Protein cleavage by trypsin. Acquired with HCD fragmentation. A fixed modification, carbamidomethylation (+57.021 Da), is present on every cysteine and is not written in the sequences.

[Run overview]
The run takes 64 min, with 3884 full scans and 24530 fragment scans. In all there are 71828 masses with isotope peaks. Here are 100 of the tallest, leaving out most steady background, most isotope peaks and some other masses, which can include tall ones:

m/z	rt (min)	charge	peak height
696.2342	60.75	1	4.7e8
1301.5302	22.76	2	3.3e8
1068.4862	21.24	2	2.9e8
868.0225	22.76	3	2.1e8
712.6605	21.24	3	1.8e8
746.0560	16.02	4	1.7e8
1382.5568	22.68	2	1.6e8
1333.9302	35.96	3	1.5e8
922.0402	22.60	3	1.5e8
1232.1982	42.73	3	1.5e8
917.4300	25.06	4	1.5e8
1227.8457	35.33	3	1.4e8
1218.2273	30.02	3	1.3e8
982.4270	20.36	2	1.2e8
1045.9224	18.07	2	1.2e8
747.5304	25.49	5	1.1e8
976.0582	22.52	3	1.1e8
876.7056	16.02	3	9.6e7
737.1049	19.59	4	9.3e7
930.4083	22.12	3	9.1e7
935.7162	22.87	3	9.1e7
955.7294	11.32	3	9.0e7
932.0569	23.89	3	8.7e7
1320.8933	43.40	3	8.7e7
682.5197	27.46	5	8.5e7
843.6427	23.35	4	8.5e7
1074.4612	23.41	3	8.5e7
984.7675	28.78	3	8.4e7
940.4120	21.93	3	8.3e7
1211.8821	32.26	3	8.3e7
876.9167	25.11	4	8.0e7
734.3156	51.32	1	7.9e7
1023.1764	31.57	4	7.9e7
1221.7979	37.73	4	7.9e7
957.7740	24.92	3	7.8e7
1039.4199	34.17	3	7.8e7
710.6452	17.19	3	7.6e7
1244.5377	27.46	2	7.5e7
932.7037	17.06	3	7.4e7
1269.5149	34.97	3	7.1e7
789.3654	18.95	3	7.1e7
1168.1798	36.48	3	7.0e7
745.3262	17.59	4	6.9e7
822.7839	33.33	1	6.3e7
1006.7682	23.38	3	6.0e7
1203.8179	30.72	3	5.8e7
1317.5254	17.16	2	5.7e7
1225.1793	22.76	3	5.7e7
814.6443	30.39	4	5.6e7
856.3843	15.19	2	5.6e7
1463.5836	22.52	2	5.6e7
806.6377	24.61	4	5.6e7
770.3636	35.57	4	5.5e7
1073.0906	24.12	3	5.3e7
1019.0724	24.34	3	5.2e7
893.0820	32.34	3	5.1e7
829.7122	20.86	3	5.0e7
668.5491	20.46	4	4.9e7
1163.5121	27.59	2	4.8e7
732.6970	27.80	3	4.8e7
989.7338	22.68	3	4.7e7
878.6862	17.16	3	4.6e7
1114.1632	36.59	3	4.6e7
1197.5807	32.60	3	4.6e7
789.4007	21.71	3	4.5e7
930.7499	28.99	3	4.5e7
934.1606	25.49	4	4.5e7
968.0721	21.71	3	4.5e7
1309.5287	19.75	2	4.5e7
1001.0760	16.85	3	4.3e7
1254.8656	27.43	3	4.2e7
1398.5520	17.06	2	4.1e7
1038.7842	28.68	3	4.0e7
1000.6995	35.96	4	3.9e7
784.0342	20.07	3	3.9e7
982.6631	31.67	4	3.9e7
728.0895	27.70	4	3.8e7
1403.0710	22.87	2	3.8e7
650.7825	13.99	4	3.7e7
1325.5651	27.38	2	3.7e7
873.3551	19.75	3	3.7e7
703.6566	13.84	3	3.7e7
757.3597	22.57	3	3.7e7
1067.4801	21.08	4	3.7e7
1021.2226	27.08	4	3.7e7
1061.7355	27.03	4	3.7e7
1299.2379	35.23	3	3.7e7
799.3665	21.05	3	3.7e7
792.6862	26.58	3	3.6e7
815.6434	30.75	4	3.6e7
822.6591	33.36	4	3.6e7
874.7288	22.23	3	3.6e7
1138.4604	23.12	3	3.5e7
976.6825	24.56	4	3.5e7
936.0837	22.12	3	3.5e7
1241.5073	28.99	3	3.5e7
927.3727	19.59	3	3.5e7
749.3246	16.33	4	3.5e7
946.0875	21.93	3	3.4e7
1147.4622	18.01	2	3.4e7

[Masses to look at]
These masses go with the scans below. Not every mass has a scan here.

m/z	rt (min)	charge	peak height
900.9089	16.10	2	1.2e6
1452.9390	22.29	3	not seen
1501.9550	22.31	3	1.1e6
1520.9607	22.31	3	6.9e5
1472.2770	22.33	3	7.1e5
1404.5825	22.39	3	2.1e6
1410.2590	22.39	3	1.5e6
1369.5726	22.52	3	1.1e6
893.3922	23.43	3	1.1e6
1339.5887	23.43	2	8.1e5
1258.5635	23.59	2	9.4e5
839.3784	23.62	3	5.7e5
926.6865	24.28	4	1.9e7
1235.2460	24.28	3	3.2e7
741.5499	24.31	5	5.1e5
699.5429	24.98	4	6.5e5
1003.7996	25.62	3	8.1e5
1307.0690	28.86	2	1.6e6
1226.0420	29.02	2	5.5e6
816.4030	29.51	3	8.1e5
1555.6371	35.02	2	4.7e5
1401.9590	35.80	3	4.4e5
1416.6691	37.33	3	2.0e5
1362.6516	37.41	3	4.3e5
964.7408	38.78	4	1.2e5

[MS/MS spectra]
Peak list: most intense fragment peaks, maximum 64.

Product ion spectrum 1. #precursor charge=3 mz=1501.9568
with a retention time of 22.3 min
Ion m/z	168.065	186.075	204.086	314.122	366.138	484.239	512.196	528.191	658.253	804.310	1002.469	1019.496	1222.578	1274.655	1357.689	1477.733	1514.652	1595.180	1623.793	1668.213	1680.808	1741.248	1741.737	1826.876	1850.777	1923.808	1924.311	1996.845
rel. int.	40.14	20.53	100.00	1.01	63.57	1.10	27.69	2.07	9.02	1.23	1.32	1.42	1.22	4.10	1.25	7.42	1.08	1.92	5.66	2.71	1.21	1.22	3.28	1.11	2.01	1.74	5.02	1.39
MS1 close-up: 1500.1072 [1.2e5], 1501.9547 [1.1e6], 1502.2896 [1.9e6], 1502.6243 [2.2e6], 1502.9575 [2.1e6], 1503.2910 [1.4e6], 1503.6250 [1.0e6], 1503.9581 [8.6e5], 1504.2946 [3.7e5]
Putative IDs: no confident match

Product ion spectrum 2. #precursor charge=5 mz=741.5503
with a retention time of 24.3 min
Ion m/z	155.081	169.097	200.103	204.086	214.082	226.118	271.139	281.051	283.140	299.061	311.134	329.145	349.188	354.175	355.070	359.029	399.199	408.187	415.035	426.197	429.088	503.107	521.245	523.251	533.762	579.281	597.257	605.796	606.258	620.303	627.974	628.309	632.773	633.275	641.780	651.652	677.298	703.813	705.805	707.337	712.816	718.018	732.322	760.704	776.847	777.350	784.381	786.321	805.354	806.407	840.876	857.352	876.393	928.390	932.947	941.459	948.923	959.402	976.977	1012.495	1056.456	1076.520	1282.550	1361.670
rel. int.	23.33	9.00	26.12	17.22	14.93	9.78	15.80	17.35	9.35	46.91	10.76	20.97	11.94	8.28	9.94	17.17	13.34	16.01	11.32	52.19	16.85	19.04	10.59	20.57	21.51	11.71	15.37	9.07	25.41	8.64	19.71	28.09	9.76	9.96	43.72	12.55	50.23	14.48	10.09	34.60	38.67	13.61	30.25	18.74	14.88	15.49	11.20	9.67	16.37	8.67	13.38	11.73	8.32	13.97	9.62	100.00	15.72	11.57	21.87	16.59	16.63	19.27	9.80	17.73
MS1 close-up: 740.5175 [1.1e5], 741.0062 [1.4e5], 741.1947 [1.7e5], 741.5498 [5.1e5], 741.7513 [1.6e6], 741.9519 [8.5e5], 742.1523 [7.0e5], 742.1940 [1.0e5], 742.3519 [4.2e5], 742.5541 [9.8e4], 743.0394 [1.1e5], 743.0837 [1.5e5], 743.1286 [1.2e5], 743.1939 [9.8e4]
Putative IDs:
1) SSGPPPPSGSSGSEAAAGAGAAAPASQHPATGTGAVQTEAMK (90%)
Matched peaks: 349.188 = y3+; 579.281 = y5+; 354.175 = y6++; 806.407 = y7+; 1361.670 = y14+; 941.459 = y19++; 627.974 = y19+++; 976.977 = y20++; 651.652 = y20+++; 1012.495 = y21++; 1076.520 = y23++; 718.018 = y23+++; 760.704 = y25+++; 784.381 = y26+++; 329.145 = b4+; 426.197 = b5+; 523.251 = b6+; 620.303 = b7+; 707.337 = b8+; 1282.550 = b15+; 932.947 = y19-NH3++; 214.082 = b3-H2O+; 311.134 = b4-H2O+; 408.187 = b5-H2O+; 155.081 = internal GP; 169.097 = internal AP; 200.103 = internal AAG; 271.139 = internal AAAG; 521.245 = internal PASQH; 628.309 = y19+++ 13C

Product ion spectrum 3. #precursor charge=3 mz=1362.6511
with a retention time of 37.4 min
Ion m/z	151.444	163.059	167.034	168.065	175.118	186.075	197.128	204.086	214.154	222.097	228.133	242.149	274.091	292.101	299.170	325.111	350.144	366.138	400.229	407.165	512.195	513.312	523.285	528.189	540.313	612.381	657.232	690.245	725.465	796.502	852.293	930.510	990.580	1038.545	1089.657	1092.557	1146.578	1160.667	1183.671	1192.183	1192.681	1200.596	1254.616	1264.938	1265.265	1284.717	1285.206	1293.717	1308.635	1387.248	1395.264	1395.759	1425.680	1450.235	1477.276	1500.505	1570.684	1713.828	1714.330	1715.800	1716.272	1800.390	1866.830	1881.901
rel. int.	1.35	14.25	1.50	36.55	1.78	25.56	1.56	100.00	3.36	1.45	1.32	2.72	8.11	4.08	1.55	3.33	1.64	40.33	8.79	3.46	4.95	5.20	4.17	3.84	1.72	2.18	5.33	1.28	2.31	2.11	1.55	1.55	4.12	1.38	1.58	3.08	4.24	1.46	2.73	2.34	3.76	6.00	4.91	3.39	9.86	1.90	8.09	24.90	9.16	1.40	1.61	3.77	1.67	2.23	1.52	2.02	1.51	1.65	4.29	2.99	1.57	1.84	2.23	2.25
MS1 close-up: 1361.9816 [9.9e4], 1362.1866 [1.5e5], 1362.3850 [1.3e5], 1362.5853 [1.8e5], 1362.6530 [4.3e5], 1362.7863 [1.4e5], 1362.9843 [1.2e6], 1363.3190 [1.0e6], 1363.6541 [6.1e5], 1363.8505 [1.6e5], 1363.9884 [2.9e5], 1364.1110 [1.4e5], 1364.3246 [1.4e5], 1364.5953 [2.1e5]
Putative IDs:
1) QLINALQINNTAVGHALVLPAGR with an N-glycan of about 1703 Da, composition not settled (90%)
Matched peaks: 175.118 = y1+; 400.229 = y4+; 513.312 = y5+; 612.381 = y6+; 725.465 = y7+; 796.502 = y8+; 990.580 = y10+; 1089.657 = y11+; 242.149 = b2+; 540.313 = b5+; 523.285 = b5-NH3+; 214.154 = a2+; 168.065 = oxonium HexNAc-2H2O; 186.075 = oxonium HexNAc-H2O; 204.086 = oxonium HexNAc; 366.138 = oxonium HexHexNAc; 528.189 = oxonium Hex2HexNAc; 930.510 = Y2+++; 1038.545 = Y4+++; 1092.557 = Y5+++; 1192.183 = Y0++; 1293.717 = Y1++; 1395.264 = Y2++; 228.133 = internal IN; 299.170 = internal INA; 1192.681 = Y0++ 13C; 1395.759 = Y2++ 13C

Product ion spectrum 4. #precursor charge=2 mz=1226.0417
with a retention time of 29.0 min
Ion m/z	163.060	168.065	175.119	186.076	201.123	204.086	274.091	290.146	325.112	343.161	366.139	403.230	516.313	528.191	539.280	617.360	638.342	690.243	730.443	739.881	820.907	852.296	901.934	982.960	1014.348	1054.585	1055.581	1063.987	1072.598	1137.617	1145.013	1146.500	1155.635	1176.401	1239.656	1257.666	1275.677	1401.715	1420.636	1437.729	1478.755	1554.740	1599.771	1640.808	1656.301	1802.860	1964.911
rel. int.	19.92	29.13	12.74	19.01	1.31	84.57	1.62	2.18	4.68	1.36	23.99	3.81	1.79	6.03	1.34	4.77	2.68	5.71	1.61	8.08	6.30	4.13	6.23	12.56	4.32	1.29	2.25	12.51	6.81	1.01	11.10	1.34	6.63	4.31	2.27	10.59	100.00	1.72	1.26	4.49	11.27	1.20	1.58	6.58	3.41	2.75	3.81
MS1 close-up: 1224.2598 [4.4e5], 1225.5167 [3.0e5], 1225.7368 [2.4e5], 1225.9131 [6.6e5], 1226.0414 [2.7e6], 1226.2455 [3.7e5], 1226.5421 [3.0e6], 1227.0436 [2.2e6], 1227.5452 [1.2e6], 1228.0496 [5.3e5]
Putative IDs:
1) EVN[Glycan:HexNAc2Hex6]ITIIDR (90%)
Matched peaks: 175.119 = y1+; 290.146 = y2+; 403.230 = y3+; 516.313 = y4+; 617.360 = y5+; 730.443 = y6+; 343.161 = b3+; 539.280 = b5-H2O+; 201.123 = a2+; 168.065 = oxonium HexNAc-2H2O; 186.076 = oxonium HexNAc-H2O; 204.086 = oxonium HexNAc; 366.139 = oxonium HexHexNAc; 528.191 = oxonium Hex2HexNAc; 638.342 = Y1++; 739.881 = Y2++; 820.907 = Y3++; 901.934 = Y4++; 982.960 = Y5++; 1072.598 = Y0+; 1275.677 = Y1+; 1478.755 = Y2+; 1640.808 = Y3+; 1802.860 = Y4+; 1964.911 = Y5+

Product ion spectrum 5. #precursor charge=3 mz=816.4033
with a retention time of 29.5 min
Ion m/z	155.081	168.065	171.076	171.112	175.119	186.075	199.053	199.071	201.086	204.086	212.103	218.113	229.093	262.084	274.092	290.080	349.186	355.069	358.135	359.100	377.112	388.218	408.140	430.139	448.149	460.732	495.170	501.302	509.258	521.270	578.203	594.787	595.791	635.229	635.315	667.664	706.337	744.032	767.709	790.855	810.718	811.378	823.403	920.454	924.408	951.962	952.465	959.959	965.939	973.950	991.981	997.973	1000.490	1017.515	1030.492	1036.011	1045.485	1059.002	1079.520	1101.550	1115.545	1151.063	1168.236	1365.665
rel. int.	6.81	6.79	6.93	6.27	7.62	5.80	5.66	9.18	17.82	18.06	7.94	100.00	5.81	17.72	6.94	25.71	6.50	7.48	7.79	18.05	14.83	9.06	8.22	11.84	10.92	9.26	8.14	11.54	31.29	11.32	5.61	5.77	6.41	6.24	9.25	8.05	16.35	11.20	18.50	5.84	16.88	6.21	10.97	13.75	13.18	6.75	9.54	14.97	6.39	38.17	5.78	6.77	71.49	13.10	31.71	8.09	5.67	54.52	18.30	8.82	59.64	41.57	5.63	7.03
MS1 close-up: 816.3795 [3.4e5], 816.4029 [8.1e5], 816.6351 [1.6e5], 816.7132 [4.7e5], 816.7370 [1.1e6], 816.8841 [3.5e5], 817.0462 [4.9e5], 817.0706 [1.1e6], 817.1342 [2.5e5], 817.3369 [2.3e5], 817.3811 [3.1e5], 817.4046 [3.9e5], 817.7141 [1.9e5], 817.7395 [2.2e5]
Putative IDs:
1) GGNEESTKTGNAGSRLACGVIGIAQ (90%)
Matched peaks: 218.113 = y2+; 388.218 = y4+; 501.302 = y5+; 229.093 = b3+; 358.135 = b4+; 924.408 = b19++; 973.950 = b20++; 1030.492 = b21++; 1059.002 = b22++; 1115.545 = b23++; 1151.063 = b24++; 201.086 = y2-NH3+; 1101.550 = y22-NH3++; 810.718 = precursor-NH3+++; 171.112 = internal IG

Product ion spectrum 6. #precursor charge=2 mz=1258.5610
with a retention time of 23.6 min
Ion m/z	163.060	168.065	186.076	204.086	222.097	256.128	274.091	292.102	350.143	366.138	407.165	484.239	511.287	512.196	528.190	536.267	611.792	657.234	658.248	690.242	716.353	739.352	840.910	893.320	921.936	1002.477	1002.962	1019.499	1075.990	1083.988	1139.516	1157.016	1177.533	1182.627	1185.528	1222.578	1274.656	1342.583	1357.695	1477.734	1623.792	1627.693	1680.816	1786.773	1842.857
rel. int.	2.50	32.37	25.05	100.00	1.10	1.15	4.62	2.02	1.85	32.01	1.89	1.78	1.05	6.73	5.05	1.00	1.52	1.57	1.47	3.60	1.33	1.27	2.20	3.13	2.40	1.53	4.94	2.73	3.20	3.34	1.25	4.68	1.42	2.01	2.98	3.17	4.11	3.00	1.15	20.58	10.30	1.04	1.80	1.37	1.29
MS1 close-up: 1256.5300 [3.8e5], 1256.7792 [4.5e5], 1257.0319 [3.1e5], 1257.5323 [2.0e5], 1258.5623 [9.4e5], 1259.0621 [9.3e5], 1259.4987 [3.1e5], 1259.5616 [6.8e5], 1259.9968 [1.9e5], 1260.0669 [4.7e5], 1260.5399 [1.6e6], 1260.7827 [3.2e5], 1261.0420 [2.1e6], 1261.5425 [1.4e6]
Putative IDs:
1) AAIPSALDTNSSK carrying about 1241 Da of N-glycan of unsettled composition (90%)
Matched peaks: 536.267 = y5+; 1019.499 = y10+; 511.287 = b6+; 1002.477 = y10-NH3+; 168.065 = oxonium HexNAc-2H2O; 186.076 = oxonium HexNAc-H2O; 204.086 = oxonium HexNAc; 366.138 = oxonium HexHexNAc; 512.196 = oxonium HexHexNAcFuc; 528.190 = oxonium Hex2HexNAc; 840.910 = Y2++; 921.936 = Y3++; 1002.962 = Y4++; 1083.988 = Y5++; 1274.656 = Y0+; 1477.734 = Y1+; 1623.792 = Y1+Fuc+; 1680.816 = Y2+; 1842.857 = Y3+; 256.128 = internal PSA; 484.239 = internal PSALD

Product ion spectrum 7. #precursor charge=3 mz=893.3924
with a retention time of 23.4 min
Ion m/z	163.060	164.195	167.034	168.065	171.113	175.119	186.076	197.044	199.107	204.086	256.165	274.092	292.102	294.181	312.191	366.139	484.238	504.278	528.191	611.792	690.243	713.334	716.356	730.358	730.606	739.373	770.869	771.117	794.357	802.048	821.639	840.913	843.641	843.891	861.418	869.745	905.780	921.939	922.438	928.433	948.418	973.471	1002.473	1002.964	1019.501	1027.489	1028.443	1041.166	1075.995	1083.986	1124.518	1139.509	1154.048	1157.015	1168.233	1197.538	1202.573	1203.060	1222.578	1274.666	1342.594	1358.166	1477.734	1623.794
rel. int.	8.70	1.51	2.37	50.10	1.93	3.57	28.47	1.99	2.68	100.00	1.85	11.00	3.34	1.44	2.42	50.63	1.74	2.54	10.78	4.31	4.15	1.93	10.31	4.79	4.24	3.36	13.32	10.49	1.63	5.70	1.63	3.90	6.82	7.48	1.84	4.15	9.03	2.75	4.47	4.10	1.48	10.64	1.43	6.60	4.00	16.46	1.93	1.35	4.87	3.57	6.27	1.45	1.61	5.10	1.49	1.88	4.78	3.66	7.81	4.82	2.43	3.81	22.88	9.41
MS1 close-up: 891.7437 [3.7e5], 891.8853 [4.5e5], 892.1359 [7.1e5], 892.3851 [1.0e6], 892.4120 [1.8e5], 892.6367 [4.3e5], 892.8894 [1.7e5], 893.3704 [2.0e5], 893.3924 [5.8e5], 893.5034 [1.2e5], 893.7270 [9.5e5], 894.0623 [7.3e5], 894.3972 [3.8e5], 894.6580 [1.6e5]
Putative IDs: unidentified

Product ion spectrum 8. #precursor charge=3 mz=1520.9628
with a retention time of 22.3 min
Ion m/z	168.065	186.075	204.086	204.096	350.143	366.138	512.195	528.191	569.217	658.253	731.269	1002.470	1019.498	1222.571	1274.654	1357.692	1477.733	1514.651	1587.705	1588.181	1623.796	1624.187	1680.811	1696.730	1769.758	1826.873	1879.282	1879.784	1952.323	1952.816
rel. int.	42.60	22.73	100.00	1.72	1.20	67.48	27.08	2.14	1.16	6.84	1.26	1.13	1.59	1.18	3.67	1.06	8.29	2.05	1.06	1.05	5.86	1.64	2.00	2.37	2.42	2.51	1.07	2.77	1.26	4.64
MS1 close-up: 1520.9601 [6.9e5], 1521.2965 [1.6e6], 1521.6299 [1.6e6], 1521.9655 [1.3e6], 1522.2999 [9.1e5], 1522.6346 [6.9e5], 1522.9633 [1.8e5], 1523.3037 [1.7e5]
Putative IDs: unidentified

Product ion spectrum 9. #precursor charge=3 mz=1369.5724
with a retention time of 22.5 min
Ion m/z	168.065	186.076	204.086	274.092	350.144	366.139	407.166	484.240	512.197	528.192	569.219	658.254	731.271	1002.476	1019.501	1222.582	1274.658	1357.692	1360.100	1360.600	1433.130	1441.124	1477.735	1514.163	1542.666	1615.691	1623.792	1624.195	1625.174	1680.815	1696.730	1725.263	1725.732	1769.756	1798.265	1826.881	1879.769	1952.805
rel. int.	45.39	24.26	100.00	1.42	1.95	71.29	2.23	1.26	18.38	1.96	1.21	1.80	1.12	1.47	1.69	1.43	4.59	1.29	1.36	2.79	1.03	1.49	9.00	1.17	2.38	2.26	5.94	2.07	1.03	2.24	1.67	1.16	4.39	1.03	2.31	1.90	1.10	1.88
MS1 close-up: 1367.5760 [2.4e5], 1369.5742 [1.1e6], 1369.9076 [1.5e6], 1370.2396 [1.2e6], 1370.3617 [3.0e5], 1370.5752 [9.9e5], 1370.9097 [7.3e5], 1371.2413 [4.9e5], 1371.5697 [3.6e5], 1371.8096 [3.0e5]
Putative IDs: none found

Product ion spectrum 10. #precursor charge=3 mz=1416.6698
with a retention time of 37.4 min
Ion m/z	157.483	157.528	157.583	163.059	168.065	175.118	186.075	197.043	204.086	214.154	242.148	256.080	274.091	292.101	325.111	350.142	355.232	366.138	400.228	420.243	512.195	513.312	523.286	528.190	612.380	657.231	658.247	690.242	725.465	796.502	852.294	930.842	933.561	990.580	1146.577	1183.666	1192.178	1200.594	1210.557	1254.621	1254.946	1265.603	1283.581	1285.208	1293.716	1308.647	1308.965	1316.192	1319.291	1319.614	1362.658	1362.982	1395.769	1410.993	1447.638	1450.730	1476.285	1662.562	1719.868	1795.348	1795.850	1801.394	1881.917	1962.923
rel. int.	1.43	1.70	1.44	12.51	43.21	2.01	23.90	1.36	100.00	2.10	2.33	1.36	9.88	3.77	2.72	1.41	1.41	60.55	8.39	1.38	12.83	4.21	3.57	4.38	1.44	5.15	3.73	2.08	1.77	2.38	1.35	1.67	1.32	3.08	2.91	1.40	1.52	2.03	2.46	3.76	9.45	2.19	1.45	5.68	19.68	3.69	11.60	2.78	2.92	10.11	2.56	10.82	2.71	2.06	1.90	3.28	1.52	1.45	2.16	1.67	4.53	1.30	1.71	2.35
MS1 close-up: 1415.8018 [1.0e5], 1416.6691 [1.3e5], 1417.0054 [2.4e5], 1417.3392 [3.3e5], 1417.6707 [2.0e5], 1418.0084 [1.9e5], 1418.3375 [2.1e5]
Putative IDs:
1) QLINALQINNTAVGHALVLPAGR plus an N-glycan near 1865 Da; its composition is open (90%)
Matched peaks: 175.118 = y1+; 400.228 = y4+; 513.312 = y5+; 612.380 = y6+; 725.465 = y7+; 796.502 = y8+; 933.561 = y9+; 990.580 = y10+; 242.148 = b2+; 355.232 = b3+; 523.286 = b5-NH3+; 214.154 = a2+; 168.065 = oxonium HexNAc-2H2O; 186.075 = oxonium HexNAc-H2O; 204.086 = oxonium HexNAc; 366.138 = oxonium HexHexNAc; 528.190 = oxonium Hex2HexNAc; 1192.178 = Y0++; 1293.716 = Y1++; 1476.285 = Y3++

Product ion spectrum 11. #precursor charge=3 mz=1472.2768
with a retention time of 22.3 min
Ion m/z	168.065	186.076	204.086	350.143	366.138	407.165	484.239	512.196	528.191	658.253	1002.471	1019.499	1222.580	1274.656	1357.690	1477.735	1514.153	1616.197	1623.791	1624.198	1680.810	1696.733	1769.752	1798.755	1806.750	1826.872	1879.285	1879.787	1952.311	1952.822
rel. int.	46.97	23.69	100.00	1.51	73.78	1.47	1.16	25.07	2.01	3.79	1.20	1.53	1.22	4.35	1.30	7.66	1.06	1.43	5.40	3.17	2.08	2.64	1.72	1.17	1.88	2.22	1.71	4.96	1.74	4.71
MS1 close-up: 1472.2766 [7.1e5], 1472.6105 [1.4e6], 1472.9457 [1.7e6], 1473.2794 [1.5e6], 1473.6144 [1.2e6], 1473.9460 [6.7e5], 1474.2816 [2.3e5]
Putative IDs: no peptide assigned

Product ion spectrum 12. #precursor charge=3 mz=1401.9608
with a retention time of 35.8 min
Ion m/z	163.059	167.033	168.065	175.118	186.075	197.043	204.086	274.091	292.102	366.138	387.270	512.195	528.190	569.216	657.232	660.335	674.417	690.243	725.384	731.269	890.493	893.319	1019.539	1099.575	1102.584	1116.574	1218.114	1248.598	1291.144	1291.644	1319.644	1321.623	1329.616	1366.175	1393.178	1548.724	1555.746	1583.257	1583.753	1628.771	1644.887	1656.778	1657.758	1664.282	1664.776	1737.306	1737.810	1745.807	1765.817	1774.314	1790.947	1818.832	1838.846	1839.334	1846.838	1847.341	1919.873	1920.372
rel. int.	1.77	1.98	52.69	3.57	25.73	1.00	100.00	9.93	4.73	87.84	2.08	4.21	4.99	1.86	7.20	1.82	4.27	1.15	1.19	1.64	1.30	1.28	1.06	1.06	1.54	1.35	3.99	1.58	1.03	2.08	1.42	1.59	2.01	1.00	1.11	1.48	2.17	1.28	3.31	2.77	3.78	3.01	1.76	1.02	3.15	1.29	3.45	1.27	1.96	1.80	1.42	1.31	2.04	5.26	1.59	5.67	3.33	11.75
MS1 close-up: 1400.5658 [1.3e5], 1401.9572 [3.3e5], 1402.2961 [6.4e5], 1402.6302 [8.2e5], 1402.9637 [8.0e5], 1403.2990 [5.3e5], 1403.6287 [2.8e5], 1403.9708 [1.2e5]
Putative IDs:
1) LDAPTNLQFVNETDSTVLVR plus an N-glycan near 1972 Da; its composition is open (90%)
Matched peaks: 175.118 = y1+; 387.270 = y3+; 674.417 = y6+; 890.493 = y8+; 1019.539 = y9+; 725.384 = b7+; 1099.575 = b10+; 168.065 = oxonium HexNAc-2H2O; 186.075 = oxonium HexNAc-H2O; 204.086 = oxonium HexNAc; 366.138 = oxonium HexHexNAc; 512.195 = oxonium HexHexNAcFuc; 528.190 = oxonium Hex2HexNAc; 1218.114 = Y1++; 1291.144 = Y1+Fuc++; 1319.644 = Y2++; 1291.644 = Y1+Fuc++ 13C

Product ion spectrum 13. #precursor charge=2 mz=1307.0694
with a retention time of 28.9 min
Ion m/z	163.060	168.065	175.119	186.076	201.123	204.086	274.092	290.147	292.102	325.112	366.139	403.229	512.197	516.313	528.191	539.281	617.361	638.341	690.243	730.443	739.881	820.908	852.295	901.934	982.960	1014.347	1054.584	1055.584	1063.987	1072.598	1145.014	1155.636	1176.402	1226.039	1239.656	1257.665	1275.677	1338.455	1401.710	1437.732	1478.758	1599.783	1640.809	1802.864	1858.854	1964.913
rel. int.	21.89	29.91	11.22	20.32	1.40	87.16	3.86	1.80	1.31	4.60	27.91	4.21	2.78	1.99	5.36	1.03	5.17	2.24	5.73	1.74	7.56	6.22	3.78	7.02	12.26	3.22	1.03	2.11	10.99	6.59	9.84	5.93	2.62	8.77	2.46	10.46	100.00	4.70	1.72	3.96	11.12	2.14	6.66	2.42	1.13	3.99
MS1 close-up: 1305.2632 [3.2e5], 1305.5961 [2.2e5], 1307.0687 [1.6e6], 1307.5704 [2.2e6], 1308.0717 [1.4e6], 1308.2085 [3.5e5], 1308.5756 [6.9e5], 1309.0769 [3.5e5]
Putative IDs:
1) EVNITIIDR carrying about 1541 Da of N-glycan of unsettled composition (90%)
Matched peaks: 175.119 = y1+; 290.147 = y2+; 403.229 = y3+; 516.313 = y4+; 617.361 = y5+; 730.443 = y6+; 539.281 = b5-H2O+; 201.123 = a2+; 168.065 = oxonium HexNAc-2H2O; 186.076 = oxonium HexNAc-H2O; 204.086 = oxonium HexNAc; 366.139 = oxonium HexHexNAc; 528.191 = oxonium Hex2HexNAc; 638.341 = Y1++; 739.881 = Y2++; 820.908 = Y3++; 901.934 = Y4++; 982.960 = Y5++; 1072.598 = Y0+; 1275.677 = Y1+; 1478.758 = Y2+; 1640.809 = Y3+; 1802.864 = Y4+; 1964.913 = Y5+

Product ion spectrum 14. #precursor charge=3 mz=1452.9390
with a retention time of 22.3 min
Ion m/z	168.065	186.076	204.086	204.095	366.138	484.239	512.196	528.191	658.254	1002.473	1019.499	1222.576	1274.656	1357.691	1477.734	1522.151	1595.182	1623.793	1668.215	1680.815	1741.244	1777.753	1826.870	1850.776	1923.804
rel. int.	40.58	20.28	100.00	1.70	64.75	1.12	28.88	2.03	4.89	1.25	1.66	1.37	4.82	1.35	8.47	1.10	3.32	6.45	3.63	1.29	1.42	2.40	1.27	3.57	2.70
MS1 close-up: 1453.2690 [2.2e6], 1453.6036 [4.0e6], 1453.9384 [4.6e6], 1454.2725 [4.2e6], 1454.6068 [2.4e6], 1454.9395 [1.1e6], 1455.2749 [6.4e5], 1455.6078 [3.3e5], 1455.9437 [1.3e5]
Putative IDs: unknown

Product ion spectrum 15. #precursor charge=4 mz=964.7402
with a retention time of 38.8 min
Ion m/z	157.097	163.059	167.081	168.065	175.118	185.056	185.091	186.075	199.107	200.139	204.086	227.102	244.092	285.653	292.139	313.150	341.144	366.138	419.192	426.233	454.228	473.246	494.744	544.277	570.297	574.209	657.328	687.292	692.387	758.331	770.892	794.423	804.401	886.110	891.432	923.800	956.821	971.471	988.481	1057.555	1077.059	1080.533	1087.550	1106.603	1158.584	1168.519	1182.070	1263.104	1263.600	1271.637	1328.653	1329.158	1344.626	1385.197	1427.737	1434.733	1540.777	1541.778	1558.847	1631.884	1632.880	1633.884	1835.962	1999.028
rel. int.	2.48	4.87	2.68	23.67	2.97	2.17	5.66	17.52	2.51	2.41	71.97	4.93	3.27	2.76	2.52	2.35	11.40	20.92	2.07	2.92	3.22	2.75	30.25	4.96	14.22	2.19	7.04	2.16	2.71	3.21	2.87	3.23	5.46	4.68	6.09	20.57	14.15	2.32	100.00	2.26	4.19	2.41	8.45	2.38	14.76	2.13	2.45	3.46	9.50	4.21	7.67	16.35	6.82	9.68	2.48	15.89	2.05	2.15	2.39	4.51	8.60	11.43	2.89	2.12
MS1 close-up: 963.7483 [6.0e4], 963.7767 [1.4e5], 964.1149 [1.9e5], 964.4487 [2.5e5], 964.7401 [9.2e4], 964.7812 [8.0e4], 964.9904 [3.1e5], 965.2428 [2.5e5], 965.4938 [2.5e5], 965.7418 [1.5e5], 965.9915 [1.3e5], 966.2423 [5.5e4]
Putative IDs:
1) DSQN[Deamidated]GAIAPGHVSVIRPPQNLYPENIVPSFSPGPSGR (85%)
Matched peaks: 175.118 = y1+; 473.246 = y5+; 570.297 = y6+; 285.653 = y6++; 657.328 = y7+; 804.401 = y8+; 891.432 = y9+; 988.481 = y10+; 494.744 = y10++; 1087.550 = y11+; 544.277 = y11++; 1540.777 = y15+; 770.892 = y15++; 574.209 = b6+; 687.292 = b7+; 758.331 = b8+; 1077.059 = b21++; 1158.584 = b22++; 1271.637 = b24++; 1328.653 = b25++; 886.110 = b25+++; 1385.197 = b26++; 923.800 = b26+++; 1434.733 = b27++; 956.821 = b27+++; 1632.880 = y31-H2O++; 185.056 = b2-H2O+; 157.097 = internal PS-CO; 167.081 = internal PS-H2O; 185.091 = internal PS; 199.107 = internal PE-CO; 227.102 = internal PE; 244.092 = internal QN[Deamidated]; 292.139 = internal PGH; 341.144 = internal PEN; 419.192 = internal PSFS; 454.228 = internal PENI; 1329.158 = b25++ 13C; 1541.778 = y15+ 13C

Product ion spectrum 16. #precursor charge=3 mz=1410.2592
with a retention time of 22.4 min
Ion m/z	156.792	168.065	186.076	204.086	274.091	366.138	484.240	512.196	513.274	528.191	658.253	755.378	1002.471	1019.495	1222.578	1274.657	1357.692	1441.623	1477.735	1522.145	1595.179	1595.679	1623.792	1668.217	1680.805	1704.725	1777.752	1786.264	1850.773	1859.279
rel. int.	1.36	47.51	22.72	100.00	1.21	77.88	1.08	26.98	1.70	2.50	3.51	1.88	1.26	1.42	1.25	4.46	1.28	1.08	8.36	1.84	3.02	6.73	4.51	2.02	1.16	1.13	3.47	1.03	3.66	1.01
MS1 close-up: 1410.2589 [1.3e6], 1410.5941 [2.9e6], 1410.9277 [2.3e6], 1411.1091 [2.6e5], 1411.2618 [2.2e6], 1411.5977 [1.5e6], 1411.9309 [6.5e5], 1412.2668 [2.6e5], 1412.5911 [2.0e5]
Putative IDs: no confident match

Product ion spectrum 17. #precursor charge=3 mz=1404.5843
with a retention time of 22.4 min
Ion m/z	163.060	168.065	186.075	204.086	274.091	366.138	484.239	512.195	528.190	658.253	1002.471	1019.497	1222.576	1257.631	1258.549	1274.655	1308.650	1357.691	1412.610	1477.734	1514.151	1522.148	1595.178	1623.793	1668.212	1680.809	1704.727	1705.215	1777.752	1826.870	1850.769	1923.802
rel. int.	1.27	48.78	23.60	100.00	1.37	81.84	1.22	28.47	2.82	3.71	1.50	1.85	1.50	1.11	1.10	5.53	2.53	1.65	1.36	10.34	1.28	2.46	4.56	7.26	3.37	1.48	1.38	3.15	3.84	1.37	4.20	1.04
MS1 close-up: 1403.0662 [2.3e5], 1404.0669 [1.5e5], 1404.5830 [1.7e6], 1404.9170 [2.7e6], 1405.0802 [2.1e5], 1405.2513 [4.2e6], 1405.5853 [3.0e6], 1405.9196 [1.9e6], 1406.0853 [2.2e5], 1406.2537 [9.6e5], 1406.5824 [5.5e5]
Putative IDs: unassigned

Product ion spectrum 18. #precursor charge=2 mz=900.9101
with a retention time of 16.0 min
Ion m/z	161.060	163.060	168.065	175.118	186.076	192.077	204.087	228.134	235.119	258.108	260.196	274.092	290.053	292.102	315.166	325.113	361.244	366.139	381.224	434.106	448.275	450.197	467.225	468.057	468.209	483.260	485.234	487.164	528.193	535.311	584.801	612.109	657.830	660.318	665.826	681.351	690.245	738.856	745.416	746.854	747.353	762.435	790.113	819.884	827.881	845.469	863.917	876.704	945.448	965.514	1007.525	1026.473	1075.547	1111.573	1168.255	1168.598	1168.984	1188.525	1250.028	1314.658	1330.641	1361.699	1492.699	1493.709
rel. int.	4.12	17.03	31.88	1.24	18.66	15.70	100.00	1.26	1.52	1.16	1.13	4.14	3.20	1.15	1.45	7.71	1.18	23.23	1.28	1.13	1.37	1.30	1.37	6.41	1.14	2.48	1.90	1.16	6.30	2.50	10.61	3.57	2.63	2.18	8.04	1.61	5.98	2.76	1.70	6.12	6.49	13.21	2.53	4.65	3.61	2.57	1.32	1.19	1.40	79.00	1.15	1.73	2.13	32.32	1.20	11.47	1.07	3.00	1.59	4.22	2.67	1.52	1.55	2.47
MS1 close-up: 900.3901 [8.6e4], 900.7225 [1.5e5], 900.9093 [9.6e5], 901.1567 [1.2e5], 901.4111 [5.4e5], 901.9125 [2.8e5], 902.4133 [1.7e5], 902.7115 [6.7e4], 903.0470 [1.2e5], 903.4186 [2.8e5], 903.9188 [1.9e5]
Putative IDs:
1) LNSSTIK with an N-glycan of about 1038 Da, composition not settled (90%)
Matched peaks: 260.196 = y2+; 361.244 = y3+; 448.275 = y4+; 535.311 = y5+; 228.134 = b2+; 315.166 = b3+; 485.234 = b5-H2O+; 168.065 = oxonium HexNAc-2H2O; 186.076 = oxonium HexNAc-H2O; 204.087 = oxonium HexNAc; 366.139 = oxonium HexHexNAc; 483.260 = Y1++; 528.193 = oxonium Hex2HexNAc; 584.801 = Y2++; 657.830 = Y2+Fuc++; 665.826 = Y3++; 746.854 = Y4++; 762.435 = Y0+; 827.881 = Y5++; 965.514 = Y1+; 1111.573 = Y1+Fuc+; 1168.598 = Y2+; 1314.658 = Y2+Fuc+; 1330.641 = Y3+; 1492.699 = Y4+; 747.353 = Y4++ 13C; 1493.709 = Y4+ 13C

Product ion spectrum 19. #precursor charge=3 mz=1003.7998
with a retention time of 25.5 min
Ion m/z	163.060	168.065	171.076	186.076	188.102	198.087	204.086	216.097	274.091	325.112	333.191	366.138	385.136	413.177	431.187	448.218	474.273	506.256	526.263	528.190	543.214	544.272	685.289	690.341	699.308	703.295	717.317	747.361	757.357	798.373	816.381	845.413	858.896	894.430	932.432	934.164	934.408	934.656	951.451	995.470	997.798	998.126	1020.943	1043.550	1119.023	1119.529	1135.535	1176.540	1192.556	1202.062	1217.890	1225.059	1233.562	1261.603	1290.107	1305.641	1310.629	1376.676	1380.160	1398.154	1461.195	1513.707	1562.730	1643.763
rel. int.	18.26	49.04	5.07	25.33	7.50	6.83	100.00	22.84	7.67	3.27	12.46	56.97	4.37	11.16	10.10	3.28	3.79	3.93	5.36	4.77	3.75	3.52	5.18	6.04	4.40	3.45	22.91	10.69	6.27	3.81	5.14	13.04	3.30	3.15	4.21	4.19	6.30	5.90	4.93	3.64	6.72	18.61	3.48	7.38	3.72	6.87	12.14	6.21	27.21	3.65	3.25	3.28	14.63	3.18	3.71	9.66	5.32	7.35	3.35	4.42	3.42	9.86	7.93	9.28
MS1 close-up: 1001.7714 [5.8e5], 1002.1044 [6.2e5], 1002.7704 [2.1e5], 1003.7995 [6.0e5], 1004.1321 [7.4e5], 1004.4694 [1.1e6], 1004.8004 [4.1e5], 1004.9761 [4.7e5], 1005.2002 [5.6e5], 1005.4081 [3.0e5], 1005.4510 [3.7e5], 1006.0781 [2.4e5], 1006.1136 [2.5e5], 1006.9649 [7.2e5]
Putative IDs:
1) NTNTINN[Deamidated]GTQQQAQSM[Oxidation]TTTIKPGDDWK (80%)
Matched peaks: 333.191 = y2+; 448.218 = y3+; 717.317 = y6+; 845.413 = y7+; 1119.023 = y20++; 1176.540 = y21++; 1233.562 = y22++; 1290.107 = y23++; 216.097 = b2+; 431.187 = b4+; 544.272 = b5+; 699.308 = y6-H2O+; 198.087 = b2-H2O+; 413.177 = b4-H2O+; 526.263 = b5-H2O+; 188.102 = a2+; 997.798 = precursor-H2O+++; 998.126 = precursor-NH3+++; 385.136 = internal PGDD; 1119.529 = y20++ 13C

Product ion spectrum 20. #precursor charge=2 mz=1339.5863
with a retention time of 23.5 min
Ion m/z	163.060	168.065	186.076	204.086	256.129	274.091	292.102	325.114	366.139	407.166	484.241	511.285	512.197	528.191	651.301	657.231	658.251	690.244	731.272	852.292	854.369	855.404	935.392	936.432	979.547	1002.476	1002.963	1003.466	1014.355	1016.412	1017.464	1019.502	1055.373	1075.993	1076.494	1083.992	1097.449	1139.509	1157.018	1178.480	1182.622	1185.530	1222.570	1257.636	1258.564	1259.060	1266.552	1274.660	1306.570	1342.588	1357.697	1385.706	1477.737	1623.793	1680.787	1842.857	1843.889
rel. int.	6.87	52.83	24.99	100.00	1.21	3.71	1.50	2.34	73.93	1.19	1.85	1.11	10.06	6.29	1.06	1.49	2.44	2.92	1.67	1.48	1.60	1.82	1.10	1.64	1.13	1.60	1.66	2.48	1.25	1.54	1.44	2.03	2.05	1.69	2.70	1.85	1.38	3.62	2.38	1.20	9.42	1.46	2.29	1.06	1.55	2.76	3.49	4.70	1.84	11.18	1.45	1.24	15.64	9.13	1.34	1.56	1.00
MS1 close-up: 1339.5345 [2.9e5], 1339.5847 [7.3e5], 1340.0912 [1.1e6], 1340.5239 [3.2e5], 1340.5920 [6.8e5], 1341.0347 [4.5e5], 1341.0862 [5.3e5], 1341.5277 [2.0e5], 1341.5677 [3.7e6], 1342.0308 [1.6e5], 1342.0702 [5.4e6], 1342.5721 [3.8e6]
Putative IDs:
1) AAIPSALDTNSSK, glycosylated (about 1404 Da of glycan, composition uncertain) (90%)
Matched peaks: 651.301 = y6+; 1019.502 = y10+; 511.285 = b6+; 1002.476 = y10-NH3+; 168.065 = oxonium HexNAc-2H2O; 186.076 = oxonium HexNAc-H2O; 204.086 = oxonium HexNAc; 366.139 = oxonium HexHexNAc; 512.197 = oxonium HexHexNAcFuc; 528.191 = oxonium Hex2HexNAc; 1002.963 = Y4++; 1083.992 = Y5++; 1274.660 = Y0+; 1477.737 = Y1+; 1623.793 = Y1+Fuc+; 1680.787 = Y2+; 1842.857 = Y3+; 256.129 = internal PSA; 484.241 = internal PSALD; 1003.466 = Y4++ 13C

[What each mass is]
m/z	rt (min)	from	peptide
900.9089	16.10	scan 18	LNSSTIK carrying about 1038 Da of N-glycan of unsettled composition
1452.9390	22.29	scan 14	unknown
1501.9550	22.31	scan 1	unknown
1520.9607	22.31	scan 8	unknown
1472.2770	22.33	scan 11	unknown
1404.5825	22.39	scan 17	unknown
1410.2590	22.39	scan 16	unknown
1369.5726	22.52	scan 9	unknown
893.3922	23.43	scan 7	unknown
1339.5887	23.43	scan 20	AAIPSALDTNSSK, glycosylated (about 1404 Da of glycan, composition uncertain)
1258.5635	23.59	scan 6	AAIPSALDTNSSK, glycosylated (about 1241 Da of glycan, composition uncertain)
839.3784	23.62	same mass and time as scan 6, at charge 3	AAIPSALDTNSSK, glycosylated (about 1241 Da of glycan, composition uncertain)
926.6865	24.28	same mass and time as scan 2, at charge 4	SSGPPPPSGSSGSEAAAGAGAAAPASQHPATGTGAVQTEAMK
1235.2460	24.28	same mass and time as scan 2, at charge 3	SSGPPPPSGSSGSEAAAGAGAAAPASQHPATGTGAVQTEAMK
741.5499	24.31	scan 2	SSGPPPPSGSSGSEAAAGAGAAAPASQHPATGTGAVQTEAMK
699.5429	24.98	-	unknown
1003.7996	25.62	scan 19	NTNTINN[Deamidated]GTQQQAQSM[Oxidation]TTTIKPGDDWK (uncertain)
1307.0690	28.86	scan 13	EVNITIIDR with an N-glycan of about 1541 Da, composition not settled
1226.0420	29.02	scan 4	EVN[Glycan:HexNAc2Hex6]ITIIDR
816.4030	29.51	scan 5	GGNEESTKTGNAGSRLACGVIGIAQ
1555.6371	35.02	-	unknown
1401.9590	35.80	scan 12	LDAPTNLQFVNETDSTVLVR, glycosylated (about 1972 Da of glycan, composition uncertain)
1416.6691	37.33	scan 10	QLINALQINNTAVGHALVLPAGR plus an N-glycan near 1865 Da; its composition is open
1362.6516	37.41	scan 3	QLINALQINNTAVGHALVLPAGR, glycosylated (about 1703 Da of glycan, composition uncertain)
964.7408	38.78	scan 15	DSQN[Deamidated]GAIAPGHVSVIRPPQNLYPENIVPSFSPGPSGR